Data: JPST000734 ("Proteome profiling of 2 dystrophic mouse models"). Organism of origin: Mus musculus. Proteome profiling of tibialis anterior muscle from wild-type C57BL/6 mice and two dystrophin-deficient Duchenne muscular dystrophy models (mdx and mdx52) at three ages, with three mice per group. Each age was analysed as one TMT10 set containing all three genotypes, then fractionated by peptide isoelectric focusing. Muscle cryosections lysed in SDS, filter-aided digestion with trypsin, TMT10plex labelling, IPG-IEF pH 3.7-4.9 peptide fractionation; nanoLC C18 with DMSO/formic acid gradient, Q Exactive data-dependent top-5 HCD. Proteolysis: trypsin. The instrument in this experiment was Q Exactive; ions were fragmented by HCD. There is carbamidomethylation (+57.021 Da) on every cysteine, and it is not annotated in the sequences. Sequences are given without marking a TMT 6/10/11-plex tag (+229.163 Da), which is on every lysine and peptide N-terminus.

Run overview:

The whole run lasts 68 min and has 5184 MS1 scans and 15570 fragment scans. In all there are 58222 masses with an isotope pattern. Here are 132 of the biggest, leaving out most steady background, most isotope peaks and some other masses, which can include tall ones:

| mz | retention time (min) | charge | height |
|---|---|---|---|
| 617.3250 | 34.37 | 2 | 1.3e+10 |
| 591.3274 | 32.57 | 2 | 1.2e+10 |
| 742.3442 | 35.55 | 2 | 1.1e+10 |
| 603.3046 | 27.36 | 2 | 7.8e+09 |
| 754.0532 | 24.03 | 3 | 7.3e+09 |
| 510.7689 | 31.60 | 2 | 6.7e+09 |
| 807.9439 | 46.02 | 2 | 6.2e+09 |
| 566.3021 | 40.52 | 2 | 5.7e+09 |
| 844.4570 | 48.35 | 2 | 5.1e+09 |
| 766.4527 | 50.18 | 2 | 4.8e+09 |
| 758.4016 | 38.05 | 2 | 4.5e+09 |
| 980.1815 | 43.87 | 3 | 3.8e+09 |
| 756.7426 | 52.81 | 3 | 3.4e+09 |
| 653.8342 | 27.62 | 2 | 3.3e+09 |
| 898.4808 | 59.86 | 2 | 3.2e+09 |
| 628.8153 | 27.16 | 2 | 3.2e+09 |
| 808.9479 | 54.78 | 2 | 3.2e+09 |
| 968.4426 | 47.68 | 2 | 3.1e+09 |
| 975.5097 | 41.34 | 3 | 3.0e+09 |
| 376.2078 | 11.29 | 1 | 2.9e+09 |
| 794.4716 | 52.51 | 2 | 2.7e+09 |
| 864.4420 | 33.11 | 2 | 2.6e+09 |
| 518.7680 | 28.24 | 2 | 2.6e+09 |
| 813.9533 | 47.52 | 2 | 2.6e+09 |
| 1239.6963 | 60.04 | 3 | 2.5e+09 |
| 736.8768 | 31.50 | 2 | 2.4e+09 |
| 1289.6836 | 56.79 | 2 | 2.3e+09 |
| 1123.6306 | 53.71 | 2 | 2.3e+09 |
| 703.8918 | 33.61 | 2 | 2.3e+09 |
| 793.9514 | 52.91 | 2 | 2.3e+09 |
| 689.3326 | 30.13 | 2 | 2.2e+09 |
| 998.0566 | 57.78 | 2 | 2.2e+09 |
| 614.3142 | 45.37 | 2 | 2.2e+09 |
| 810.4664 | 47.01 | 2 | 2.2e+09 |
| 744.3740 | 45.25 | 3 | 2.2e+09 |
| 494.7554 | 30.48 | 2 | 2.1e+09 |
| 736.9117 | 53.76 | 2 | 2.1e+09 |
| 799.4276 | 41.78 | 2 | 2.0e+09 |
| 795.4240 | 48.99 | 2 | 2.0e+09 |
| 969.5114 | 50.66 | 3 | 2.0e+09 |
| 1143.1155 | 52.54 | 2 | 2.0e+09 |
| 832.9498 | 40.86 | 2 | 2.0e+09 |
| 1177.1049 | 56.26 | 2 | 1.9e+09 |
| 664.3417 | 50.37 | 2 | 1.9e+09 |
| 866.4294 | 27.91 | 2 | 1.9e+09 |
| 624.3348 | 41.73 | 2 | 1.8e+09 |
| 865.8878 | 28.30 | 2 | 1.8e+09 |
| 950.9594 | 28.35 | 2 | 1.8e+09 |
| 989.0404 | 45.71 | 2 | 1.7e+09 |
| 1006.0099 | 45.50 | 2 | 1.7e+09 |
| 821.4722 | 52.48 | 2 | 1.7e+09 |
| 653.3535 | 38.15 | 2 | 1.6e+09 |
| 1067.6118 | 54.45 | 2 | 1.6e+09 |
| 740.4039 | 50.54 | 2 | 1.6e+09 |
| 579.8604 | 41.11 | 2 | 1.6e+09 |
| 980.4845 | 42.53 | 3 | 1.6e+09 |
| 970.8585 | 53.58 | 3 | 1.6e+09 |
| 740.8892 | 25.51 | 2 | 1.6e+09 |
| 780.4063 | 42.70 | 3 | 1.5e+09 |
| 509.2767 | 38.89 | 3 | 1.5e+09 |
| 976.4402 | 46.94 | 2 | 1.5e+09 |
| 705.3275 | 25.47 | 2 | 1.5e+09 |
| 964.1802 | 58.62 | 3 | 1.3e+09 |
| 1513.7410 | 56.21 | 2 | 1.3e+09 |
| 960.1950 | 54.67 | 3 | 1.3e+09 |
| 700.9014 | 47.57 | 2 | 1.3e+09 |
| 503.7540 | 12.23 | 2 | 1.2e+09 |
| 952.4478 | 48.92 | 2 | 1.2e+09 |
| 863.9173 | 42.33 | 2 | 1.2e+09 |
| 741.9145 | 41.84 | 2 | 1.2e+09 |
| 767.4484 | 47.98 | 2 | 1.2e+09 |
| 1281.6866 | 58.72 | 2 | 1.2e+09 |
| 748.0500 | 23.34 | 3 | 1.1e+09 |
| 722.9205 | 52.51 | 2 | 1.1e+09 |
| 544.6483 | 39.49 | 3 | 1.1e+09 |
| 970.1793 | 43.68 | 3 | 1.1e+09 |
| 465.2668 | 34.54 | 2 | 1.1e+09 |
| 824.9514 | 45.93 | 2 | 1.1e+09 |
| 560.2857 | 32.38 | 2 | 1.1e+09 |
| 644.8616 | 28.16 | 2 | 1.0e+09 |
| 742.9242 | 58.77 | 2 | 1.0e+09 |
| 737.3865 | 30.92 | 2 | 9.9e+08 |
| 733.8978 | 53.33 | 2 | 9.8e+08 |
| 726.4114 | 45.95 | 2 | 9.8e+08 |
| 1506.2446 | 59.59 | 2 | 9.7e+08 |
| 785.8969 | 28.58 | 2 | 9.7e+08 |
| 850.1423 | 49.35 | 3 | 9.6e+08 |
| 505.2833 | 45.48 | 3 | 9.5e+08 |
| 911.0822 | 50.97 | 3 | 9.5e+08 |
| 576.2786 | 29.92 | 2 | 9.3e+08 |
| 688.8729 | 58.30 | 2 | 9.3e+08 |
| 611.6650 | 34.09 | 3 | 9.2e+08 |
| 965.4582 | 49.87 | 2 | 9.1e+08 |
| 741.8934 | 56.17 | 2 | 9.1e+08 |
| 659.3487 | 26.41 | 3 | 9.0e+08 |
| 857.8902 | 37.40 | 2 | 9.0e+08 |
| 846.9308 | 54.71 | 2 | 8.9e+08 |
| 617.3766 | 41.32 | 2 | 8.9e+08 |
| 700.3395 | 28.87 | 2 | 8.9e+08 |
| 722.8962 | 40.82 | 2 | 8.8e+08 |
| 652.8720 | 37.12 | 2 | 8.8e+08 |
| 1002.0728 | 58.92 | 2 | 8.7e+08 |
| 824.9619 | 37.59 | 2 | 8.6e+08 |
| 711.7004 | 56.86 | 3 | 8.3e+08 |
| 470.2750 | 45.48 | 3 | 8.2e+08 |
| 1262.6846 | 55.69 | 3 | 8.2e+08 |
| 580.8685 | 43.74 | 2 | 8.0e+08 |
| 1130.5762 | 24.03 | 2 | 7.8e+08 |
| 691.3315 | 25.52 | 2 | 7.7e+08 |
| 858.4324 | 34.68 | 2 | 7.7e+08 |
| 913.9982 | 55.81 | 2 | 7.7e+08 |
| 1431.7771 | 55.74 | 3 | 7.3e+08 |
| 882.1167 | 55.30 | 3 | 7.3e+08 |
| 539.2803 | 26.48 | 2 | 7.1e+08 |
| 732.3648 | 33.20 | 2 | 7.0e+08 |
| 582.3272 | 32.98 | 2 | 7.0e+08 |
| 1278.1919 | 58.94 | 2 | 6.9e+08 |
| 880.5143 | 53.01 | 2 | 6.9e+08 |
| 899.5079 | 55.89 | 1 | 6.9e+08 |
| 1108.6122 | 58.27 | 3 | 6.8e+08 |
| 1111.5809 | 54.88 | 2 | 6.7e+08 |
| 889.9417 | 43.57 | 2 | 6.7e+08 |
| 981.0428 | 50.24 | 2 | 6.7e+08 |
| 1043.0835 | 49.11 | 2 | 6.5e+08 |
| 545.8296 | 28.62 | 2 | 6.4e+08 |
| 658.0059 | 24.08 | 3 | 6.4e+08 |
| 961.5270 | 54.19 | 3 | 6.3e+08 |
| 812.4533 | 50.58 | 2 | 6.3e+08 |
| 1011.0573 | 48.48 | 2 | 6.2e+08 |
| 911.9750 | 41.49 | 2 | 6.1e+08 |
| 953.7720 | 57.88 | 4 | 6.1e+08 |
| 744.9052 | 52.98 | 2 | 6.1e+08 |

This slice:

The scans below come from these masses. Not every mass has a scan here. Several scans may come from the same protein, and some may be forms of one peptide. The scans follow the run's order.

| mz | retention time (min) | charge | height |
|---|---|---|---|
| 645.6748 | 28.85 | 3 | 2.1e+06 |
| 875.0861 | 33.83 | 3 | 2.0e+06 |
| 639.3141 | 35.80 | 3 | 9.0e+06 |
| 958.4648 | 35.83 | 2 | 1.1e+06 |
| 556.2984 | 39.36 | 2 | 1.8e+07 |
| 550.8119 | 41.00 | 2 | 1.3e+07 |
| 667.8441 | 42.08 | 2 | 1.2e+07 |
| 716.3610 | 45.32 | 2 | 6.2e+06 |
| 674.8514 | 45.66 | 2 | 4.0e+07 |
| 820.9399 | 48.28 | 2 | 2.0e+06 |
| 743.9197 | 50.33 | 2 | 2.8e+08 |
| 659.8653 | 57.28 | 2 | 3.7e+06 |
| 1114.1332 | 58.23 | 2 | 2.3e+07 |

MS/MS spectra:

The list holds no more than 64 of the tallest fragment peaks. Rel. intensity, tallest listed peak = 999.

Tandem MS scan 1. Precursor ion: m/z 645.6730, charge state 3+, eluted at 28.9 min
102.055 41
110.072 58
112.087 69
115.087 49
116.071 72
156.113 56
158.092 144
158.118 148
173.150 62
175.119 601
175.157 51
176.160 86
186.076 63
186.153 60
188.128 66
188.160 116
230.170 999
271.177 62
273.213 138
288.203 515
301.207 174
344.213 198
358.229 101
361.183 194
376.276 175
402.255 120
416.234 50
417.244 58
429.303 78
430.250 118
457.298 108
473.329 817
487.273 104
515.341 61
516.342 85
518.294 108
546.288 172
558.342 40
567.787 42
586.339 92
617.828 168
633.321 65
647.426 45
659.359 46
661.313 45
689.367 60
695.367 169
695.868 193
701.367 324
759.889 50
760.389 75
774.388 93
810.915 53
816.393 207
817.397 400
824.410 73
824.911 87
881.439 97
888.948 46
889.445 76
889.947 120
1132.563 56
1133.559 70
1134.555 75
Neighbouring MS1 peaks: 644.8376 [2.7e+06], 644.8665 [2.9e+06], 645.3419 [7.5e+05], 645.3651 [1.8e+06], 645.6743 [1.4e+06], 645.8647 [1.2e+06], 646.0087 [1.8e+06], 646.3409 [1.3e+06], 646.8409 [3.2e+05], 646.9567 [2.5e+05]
Likeliest peptide: AEGVN(deam)SKEDEELR - 99%
Protein: Translation initiation factor eIF2B subunit epsilon (Eif2b5, Q8CHW4)
Ion assignments:
whole tag 230.170
y(1) 175.119
y(2) 288.203
b(5) 701.367
b(9)++ iso1 695.868
b(1) 301.207
y(4) 546.288
b(9)++ 695.367
y(8)++ 617.828
y(1)-NH3 158.092
a(1) 273.213
a(2) 402.255
b(2) 430.250
b(3) 487.273
b(4) 586.339
b(11)++ iso1 824.911
b(10)++ iso1 760.389
b(11)++ 824.410
imm. R-NH3 112.087
y(2)-NH3 271.177
int(N(deam)SKE) 689.367
y(3) 417.244
b(10)++ 759.889
y(5) 661.313
imm. E 102.055
a(4) 558.342

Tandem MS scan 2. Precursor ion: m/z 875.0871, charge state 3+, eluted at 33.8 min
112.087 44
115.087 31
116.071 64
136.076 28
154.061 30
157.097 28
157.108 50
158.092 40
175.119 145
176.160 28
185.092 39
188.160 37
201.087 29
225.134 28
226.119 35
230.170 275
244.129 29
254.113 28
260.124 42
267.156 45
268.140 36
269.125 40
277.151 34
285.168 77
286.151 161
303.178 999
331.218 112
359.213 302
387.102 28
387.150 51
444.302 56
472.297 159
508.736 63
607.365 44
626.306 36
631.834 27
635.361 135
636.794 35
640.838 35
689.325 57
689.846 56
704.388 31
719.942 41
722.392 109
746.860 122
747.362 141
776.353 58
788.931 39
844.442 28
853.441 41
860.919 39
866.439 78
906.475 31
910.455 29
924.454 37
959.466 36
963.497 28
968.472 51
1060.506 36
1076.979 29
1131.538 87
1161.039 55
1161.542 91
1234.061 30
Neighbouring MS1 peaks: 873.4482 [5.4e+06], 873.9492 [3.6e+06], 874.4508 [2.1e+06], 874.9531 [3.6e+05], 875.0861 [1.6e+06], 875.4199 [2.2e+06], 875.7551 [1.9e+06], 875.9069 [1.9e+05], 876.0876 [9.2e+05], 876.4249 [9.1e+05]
Likeliest peptide: ELYSPSGE(me)RDDAGQVSPSSDQR - 70%; or ELYSPSGER(me)DDAGQVSPSSDQR - 10%
Protein: Synemin (Synm, Q70IV5)
Ion assignments, assuming the first:
y(2) 303.178
b(1) 359.213
whole tag 230.170
y(2)-NH3 286.151
b(2) 472.297
y(1) 175.119
b(11)++ iso1 747.362
b(3) 635.361
b(11)++ 746.860
a(1) 331.218
b(4) 722.392
b(20)++ iso1 1161.542
y(11) 1131.538
y(2)-H2O 285.168
y(7) 776.353
y(6) 689.325
a(2) 444.302
b(20)++ 1161.039
int(PSSD) 387.150
y(1)-H2O 157.108
a(3) 607.365
imm. R-NH3 112.087
y(1)-NH3 158.092
int(SP) 185.092
b(15)++ 924.454
y(10) 1060.506
b(6) 906.475
b(4)-H2O 704.388
int(GE(me)) 201.087
b(7) 963.497
imm. Y 136.076
int(SP-CO) 157.097
b(9)++ 631.834

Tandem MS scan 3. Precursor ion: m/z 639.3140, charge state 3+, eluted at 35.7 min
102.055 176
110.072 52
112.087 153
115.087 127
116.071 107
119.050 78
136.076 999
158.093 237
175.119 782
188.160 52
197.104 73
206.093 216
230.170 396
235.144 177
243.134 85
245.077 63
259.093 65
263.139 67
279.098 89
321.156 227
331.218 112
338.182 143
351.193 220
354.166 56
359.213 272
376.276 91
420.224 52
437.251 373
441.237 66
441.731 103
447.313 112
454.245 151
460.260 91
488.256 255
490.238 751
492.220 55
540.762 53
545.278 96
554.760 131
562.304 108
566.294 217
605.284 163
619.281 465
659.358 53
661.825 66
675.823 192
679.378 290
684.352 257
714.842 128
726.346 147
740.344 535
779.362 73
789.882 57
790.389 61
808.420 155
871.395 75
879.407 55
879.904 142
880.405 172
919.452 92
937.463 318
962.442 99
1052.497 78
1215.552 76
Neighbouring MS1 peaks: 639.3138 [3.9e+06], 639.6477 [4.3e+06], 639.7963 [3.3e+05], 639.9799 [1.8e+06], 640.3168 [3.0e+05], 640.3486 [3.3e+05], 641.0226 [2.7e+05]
Likeliest peptide: EEGRYDEEIEVYR - 99%
Protein: Transmembrane protein 201 (Tmem201, A2A8U2)
Ion assignments:
imm. Y 136.076
y(1) 175.119
b(6)++ 490.238
b(10)++ 740.344
b(8)++ 619.281
whole tag 230.170
y(3) 437.251
y(7) 937.463
y(5) 679.378
b(1) 359.213
b(4)-NH3 684.352
b(2) 488.256
y(1)-NH3 158.093
y(2)-NH3 321.156
b(4)++ 351.193
y(4) 566.294
b(9)++ 675.823
int(VY-CO) 235.144
imm. E 102.055
y(6) 808.420
imm. R-NH3 112.087
y(2) 338.182
b(7)++ 554.760
y(11)++ 714.842
a(1) 331.218
b(6)-NH3 962.442
b(3) 545.278
y(7)-H2O 919.452
a(2) 460.260
int(YD) 279.098
int(EI) 243.134
y(8) 1052.497
y(9) 1215.552
y(12)++ 779.362
int(VY) 263.139
int(EE) 259.093
int(DE) 245.077
b(11)++ iso1 790.389
b(11)++ 789.882
int(GRYD) 492.220
y(3)-NH3 420.224

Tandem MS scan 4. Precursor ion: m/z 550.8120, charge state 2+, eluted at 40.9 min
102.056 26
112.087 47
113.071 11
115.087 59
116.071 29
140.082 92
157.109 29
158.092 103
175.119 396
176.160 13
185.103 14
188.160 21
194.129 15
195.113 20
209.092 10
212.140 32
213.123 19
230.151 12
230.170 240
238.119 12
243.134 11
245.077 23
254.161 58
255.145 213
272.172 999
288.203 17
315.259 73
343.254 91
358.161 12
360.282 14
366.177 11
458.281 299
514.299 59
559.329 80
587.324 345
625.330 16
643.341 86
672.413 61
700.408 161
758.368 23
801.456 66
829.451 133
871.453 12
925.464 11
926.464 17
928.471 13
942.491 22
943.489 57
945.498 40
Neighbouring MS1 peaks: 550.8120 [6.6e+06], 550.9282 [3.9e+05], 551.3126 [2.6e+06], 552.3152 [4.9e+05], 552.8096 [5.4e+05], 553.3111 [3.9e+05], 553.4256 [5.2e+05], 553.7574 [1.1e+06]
Likeliest peptide: IDELEPR - 99%
Protein: Neutral alpha-glucosidase AB (Ganab, Q8BHN3)
Ion assignments:
y(2) 272.172
y(1) 175.119
b(3) 587.324
b(2) 458.281
whole tag 230.170
y(2)-NH3 255.145
b(4) 700.408
b(5) 829.451
y(1)-NH3 158.092
b(1) 343.254
y(5) 643.341
a(3) 559.329
a(1) 315.259
a(5) 801.456
a(4) 672.413
y(4) 514.299
y(2)-H2O 254.161
imm. R-NH3 112.087
y(1)-H2O 157.109
imm. E 102.056
int(DE) 245.077
y(6) 758.368
y(5)-H2O 625.330
int(DEL) 358.161
int(EL) 243.134

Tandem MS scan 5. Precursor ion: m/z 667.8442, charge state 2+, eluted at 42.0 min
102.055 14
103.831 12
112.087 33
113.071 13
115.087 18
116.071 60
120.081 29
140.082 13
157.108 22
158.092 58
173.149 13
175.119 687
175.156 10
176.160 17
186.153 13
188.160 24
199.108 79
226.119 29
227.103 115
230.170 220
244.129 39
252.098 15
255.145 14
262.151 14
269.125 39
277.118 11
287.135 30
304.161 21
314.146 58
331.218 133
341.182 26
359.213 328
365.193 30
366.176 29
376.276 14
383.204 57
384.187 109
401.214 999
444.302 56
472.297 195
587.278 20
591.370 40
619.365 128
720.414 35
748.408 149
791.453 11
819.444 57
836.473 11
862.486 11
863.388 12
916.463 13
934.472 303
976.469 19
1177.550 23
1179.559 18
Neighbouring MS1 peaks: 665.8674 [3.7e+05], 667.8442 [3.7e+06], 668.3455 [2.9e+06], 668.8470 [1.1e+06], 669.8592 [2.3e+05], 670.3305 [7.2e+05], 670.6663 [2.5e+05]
Likeliest peptide: ELFEADPER - 99%
Protein: Glucose-6-phosphate isomerase (Gpi, P06745)
Ion assignments:
y(3) 401.214
y(1) 175.119
b(1) 359.213
b(6) 934.472
whole tag 230.170
b(2) 472.297
b(4) 748.408
a(1) 331.218
b(3) 619.365
int(PE) 227.103
y(3)-NH3 384.187
int(PE-CO) 199.108
y(1)-NH3 158.092
y(3)-H2O 383.204
b(5) 819.444
a(2) 444.302
a(3) 591.370
a(4) 720.414
imm. R-NH3 112.087
y(2)-NH3 287.135
imm. F 120.081
y(1)-H2O 157.108
y(2) 304.161
y(5) 587.278
y(8) 976.469
imm. E 102.055
b(6)-H2O 916.463
y(7) 863.388
int(FE) 277.118
a(5) 791.453

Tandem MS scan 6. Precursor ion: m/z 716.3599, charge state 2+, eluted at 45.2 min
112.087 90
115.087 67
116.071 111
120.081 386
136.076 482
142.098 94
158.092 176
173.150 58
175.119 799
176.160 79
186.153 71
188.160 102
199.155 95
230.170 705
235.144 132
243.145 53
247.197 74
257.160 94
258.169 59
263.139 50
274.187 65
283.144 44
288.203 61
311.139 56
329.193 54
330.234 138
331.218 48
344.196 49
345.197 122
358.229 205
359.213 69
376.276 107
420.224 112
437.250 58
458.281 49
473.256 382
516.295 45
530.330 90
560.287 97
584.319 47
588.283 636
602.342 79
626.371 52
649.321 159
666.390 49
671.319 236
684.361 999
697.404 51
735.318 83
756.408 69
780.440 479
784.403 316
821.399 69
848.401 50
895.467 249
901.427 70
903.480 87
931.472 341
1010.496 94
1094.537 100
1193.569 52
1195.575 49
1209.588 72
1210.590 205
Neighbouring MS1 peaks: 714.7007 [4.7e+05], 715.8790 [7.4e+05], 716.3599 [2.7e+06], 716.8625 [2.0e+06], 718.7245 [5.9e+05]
Likeliest peptide: QDDM(ox)LFYVR - 99%
Protein: Uncharacterized protein KIAA0930 homolog (Q3UE31)
Ion assignments:
p-CH4SO++ 684.361
y(1) 175.119
whole tag 230.170
b(3) 588.283
imm. Y 136.076
y(6)-CH4SO 780.440
imm. F 120.081
b(2) 473.256
b(6)-CH4SO 931.472
b(5)-CH4SO 784.403
y(7)-CH4SO 895.467
b(4)-CH4SO 671.319
b(1) 358.229
y(1)-NH3 158.092
a(1) 330.234
y(3)-NH3 420.224
b(7)-CH4SO 1094.537
a(3) 560.287
y(2)-NH3 257.160
y(8)-CH4SO 1010.496
imm. R-NH3 112.087
b(4) 735.318
y(2) 274.187
y(3) 437.250
y(5) 697.404
b(5) 848.401
y(4) 584.319

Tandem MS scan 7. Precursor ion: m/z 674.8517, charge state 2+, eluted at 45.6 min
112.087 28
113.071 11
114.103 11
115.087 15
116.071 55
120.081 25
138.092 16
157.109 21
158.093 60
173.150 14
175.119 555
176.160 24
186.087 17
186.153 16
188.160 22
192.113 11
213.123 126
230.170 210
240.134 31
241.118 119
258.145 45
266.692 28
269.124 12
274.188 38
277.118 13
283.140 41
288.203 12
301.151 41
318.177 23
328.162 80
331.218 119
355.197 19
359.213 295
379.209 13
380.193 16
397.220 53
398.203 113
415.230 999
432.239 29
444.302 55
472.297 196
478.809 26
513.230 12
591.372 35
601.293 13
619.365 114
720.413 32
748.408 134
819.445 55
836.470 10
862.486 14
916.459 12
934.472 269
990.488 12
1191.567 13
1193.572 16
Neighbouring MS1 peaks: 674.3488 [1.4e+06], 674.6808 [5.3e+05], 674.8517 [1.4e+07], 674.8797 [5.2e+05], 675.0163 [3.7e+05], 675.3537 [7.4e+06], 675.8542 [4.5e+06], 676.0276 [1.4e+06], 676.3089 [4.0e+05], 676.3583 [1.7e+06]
Relative to scan 5, the neutral mass is about 14.02 Da heavier. Shared peaks include scan 5's b(1), b(2), b(3), b(4), b(5), b(6) and y(1). Moved by the same mass: that scan's y(2) to 318.177, y(3) to 415.230, y(5) to 601.293, y(8) to 990.488.
Likeliest peptide: ELFEADPE(me)R - 90%
Protein: Glucose-6-phosphate isomerase (Gpi, P06745)
Ion assignments:
y(3) 415.230
y(1) 175.119
b(1) 359.213
b(6) 934.472
whole tag 230.170
b(2) 472.297
b(4) 748.408
int(PE(me)-CO) 213.123
a(1) 331.218
int(PE(me)) 241.118
b(3) 619.365
y(3)-NH3 398.203
y(1)-NH3 158.093
a(2) 444.302
b(5) 819.445
y(3)-H2O 397.220
y(5)++ 301.151
a(3) 591.372
a(4) 720.413
imm. R-NH3 112.087
imm. F 120.081
y(2) 318.177
y(1)-H2O 157.109
y(5) 601.293
int(FE) 277.118
y(4)-NH3 513.230
y(8) 990.488
b(6)-H2O 916.459

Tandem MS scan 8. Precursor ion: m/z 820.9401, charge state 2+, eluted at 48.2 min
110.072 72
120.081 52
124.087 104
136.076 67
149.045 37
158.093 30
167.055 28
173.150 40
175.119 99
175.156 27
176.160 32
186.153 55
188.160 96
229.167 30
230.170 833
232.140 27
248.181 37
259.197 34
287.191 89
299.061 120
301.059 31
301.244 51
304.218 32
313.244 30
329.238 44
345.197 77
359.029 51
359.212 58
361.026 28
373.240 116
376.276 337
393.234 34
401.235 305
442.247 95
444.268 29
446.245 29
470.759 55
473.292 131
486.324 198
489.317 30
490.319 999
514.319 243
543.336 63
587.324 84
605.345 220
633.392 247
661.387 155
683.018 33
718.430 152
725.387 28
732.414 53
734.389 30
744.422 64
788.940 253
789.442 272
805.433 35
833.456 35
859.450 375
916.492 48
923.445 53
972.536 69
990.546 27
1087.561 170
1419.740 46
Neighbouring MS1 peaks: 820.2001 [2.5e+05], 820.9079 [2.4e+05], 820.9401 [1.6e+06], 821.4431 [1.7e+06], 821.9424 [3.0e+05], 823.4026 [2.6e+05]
Likeliest peptide: GNLFM(ox)DIN(deam)NK - 99%
Protein: Kininogen-1 (Kng1, O08677)
Ion assignments:
y(2) 490.319
whole tag 230.170
b(6)-CH4SO 859.450
y(1) 376.276
b(2) 401.235
p-CH4SO++ iso1 789.442
p-CH4SO++ 788.940
a(4) 633.392
b(3) 514.319
y(3) 605.345
a(3) 486.324
b(8)-CH4SO 1087.561
b(4) 661.387
y(4) 718.430
y(2)-NH3 473.292
a(2) 373.240
b(1) 287.191
b(7)-CH4SO 972.536
b(5)-CH4SO 744.422
b(6) 923.445
imm. F 120.081
y(6)-CH4SO 916.492
y(5) 833.456
a(1) 259.197

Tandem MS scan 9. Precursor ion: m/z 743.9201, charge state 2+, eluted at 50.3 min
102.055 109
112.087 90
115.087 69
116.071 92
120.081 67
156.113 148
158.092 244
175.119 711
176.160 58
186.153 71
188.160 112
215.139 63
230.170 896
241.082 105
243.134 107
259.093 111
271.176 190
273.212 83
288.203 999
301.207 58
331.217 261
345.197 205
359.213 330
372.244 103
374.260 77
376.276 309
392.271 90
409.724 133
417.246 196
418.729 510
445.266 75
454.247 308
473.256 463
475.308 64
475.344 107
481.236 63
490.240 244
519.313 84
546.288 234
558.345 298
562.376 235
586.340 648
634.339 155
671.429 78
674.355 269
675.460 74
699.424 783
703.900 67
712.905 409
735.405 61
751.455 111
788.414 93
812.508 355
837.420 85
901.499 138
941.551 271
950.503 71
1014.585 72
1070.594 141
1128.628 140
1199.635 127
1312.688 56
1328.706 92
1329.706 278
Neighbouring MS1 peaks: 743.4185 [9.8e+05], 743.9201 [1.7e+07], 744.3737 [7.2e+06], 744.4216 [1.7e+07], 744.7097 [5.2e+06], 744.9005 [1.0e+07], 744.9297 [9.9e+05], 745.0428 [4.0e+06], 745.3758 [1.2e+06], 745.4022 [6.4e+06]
Likeliest peptide: ENLLLEEELR - 99%
Protein: Synemin (Synm, Q70IV5)
Ion assignments:
y(2) 288.203
whole tag 230.170
b(4) 699.424
y(1) 175.119
b(3) 586.340
b(2) 473.256
b(5) 812.508
b(1) 359.213
a(3) 558.345
b(6) 941.551
a(1) 331.217
y(1)-NH3 158.092
y(4) 546.288
y(3) 417.246
y(2)-NH3 271.176
b(7) 1070.594
y(9) 1128.628
y(7) 901.499
b(8) 1199.635
int(EE) 259.093
imm. E 102.055
int(LE) 243.134
int(EE-H2O) 241.082
y(6) 788.414
imm. R-NH3 112.087
a(4) 671.429
a(2) 445.266
y(8) 1014.585
int(LE-CO) 215.139
p-NH3++ 735.405

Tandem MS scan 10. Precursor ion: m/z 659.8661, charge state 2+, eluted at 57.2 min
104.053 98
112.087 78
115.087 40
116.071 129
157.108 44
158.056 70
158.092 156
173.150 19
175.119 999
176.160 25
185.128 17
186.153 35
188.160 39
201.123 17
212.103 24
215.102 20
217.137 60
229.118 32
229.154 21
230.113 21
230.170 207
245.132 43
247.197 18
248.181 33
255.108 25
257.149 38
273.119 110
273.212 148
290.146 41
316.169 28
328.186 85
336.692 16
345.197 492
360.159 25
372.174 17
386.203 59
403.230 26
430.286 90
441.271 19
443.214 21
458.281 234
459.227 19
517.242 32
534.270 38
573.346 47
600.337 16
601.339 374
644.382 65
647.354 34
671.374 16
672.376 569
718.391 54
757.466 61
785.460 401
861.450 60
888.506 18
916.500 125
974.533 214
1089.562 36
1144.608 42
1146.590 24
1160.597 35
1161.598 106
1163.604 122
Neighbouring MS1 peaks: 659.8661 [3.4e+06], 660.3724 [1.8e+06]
Likeliest peptide: DLE(me)ALMLDR - 90%
Protein: Phosphoglucomutase-1 (Pgm1, Q9D0F9)
Ion assignments:
y(1) 175.119
b(4) 672.376
b(1) 345.197
b(5) 785.460
b(3) 601.339
b(2) 458.281
y(8) 974.533
whole tag 230.170
y(1)-NH3 158.092
b(6) 916.500
y(2)-NH3 273.119
imm. M 104.053
a(2) 430.286
int(LE(me)A) 328.186
imm. R-NH3 112.087
a(4) 644.382
a(5) 757.466
y(7) 861.450
int(LM-CO) 217.137
y(3)-NH3 386.203
y(6) 718.391
a(3) 573.346
y(1)-H2O 157.108
int(LM) 245.132
b(8) 1144.608
y(2) 290.146
int(LE(me)) 257.149
y(4) 534.270
y(5) 647.354
int(LD) 229.118
y(4)-NH3 517.242
int(ALM) 316.169
y(3) 403.230
int(MLD) 360.159
int(LE(me)-CO) 229.154
int(E(me)A) 215.102
int(LE(me)AL) 441.271
int(E(me)ALM) 459.227
a(6) 888.506
int(LD-CO) 201.123
int(AL) 185.128

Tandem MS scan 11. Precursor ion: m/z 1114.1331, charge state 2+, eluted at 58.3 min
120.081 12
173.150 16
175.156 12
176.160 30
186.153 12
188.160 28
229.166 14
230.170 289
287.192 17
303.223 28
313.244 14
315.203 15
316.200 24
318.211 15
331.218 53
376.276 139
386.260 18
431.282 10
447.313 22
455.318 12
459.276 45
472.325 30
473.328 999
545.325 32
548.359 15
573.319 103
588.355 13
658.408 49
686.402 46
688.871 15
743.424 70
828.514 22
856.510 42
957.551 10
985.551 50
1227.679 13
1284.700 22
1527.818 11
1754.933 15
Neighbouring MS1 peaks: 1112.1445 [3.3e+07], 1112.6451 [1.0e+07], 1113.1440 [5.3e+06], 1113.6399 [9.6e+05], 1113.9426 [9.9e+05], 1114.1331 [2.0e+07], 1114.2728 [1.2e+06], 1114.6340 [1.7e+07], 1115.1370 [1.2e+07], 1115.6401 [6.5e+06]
Likeliest peptide: TQNLGLEELGIELDPK - 99%
Protein: Dihydrolipoyl dehydrogenase, mitochondrial (Dld, O08749)
Ion assignments:
y(2) 473.328
whole tag 230.170
y(1) 376.276
b(3) 573.319
b(5) 743.424
b(1) 331.218
b(7) 985.551
a(4) 658.408
b(4) 686.402
b(2) 459.276
b(6) 856.510
a(3) 545.325
a(1) 303.223
b(10) 1284.700
a(6) 828.514
b(14) 1754.933
b(9) 1227.679
y(3) 588.355
y(2)-H2O 455.318
a(7) 957.551
a(2) 431.282

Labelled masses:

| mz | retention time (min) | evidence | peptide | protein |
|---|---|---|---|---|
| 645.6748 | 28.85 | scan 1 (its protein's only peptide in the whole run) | AEGVN(deam)SKEDEELR | Eif2b5 (rests on one peptide) |
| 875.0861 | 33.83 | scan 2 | ELYSPSGE(me)RDDAGQVSPSSDQR (site uncertain) | Synm |
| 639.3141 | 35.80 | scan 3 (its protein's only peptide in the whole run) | EEGRYDEEIEVYR | Tmem201 (rests on one peptide) |
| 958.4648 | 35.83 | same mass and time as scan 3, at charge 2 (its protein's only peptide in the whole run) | EEGRYDEEIEVYR | Tmem201 (rests on one peptide) |
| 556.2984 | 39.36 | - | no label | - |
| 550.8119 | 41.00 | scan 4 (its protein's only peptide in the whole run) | IDELEPR | Ganab (rests on one peptide) |
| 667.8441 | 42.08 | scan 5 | ELFEADPER | Gpi |
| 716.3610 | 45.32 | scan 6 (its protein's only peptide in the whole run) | QDDM(ox)LFYVR | Uncharacterized protein KIAA0930 homolog (Q3UE31) (rests on one peptide) |
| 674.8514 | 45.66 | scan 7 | ELFEADPE(me)R | Gpi |
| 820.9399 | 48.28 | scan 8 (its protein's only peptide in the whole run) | GNLFM(ox)DIN(deam)NK | Kng1 (rests on one peptide) |
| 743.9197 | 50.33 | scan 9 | ENLLLEEELR | Synm |
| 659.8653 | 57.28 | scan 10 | DLE(me)ALMLDR | Pgm1 |
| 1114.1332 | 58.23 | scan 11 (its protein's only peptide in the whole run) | TQNLGLEELGIELDPK | Dld (rests on one peptide) |

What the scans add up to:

- Scans 2 and 9: 2 peptides of Synemin (Synm, Q70IV5). These scans cover residues 35-44 and 1072-1093 of its 1561 residues.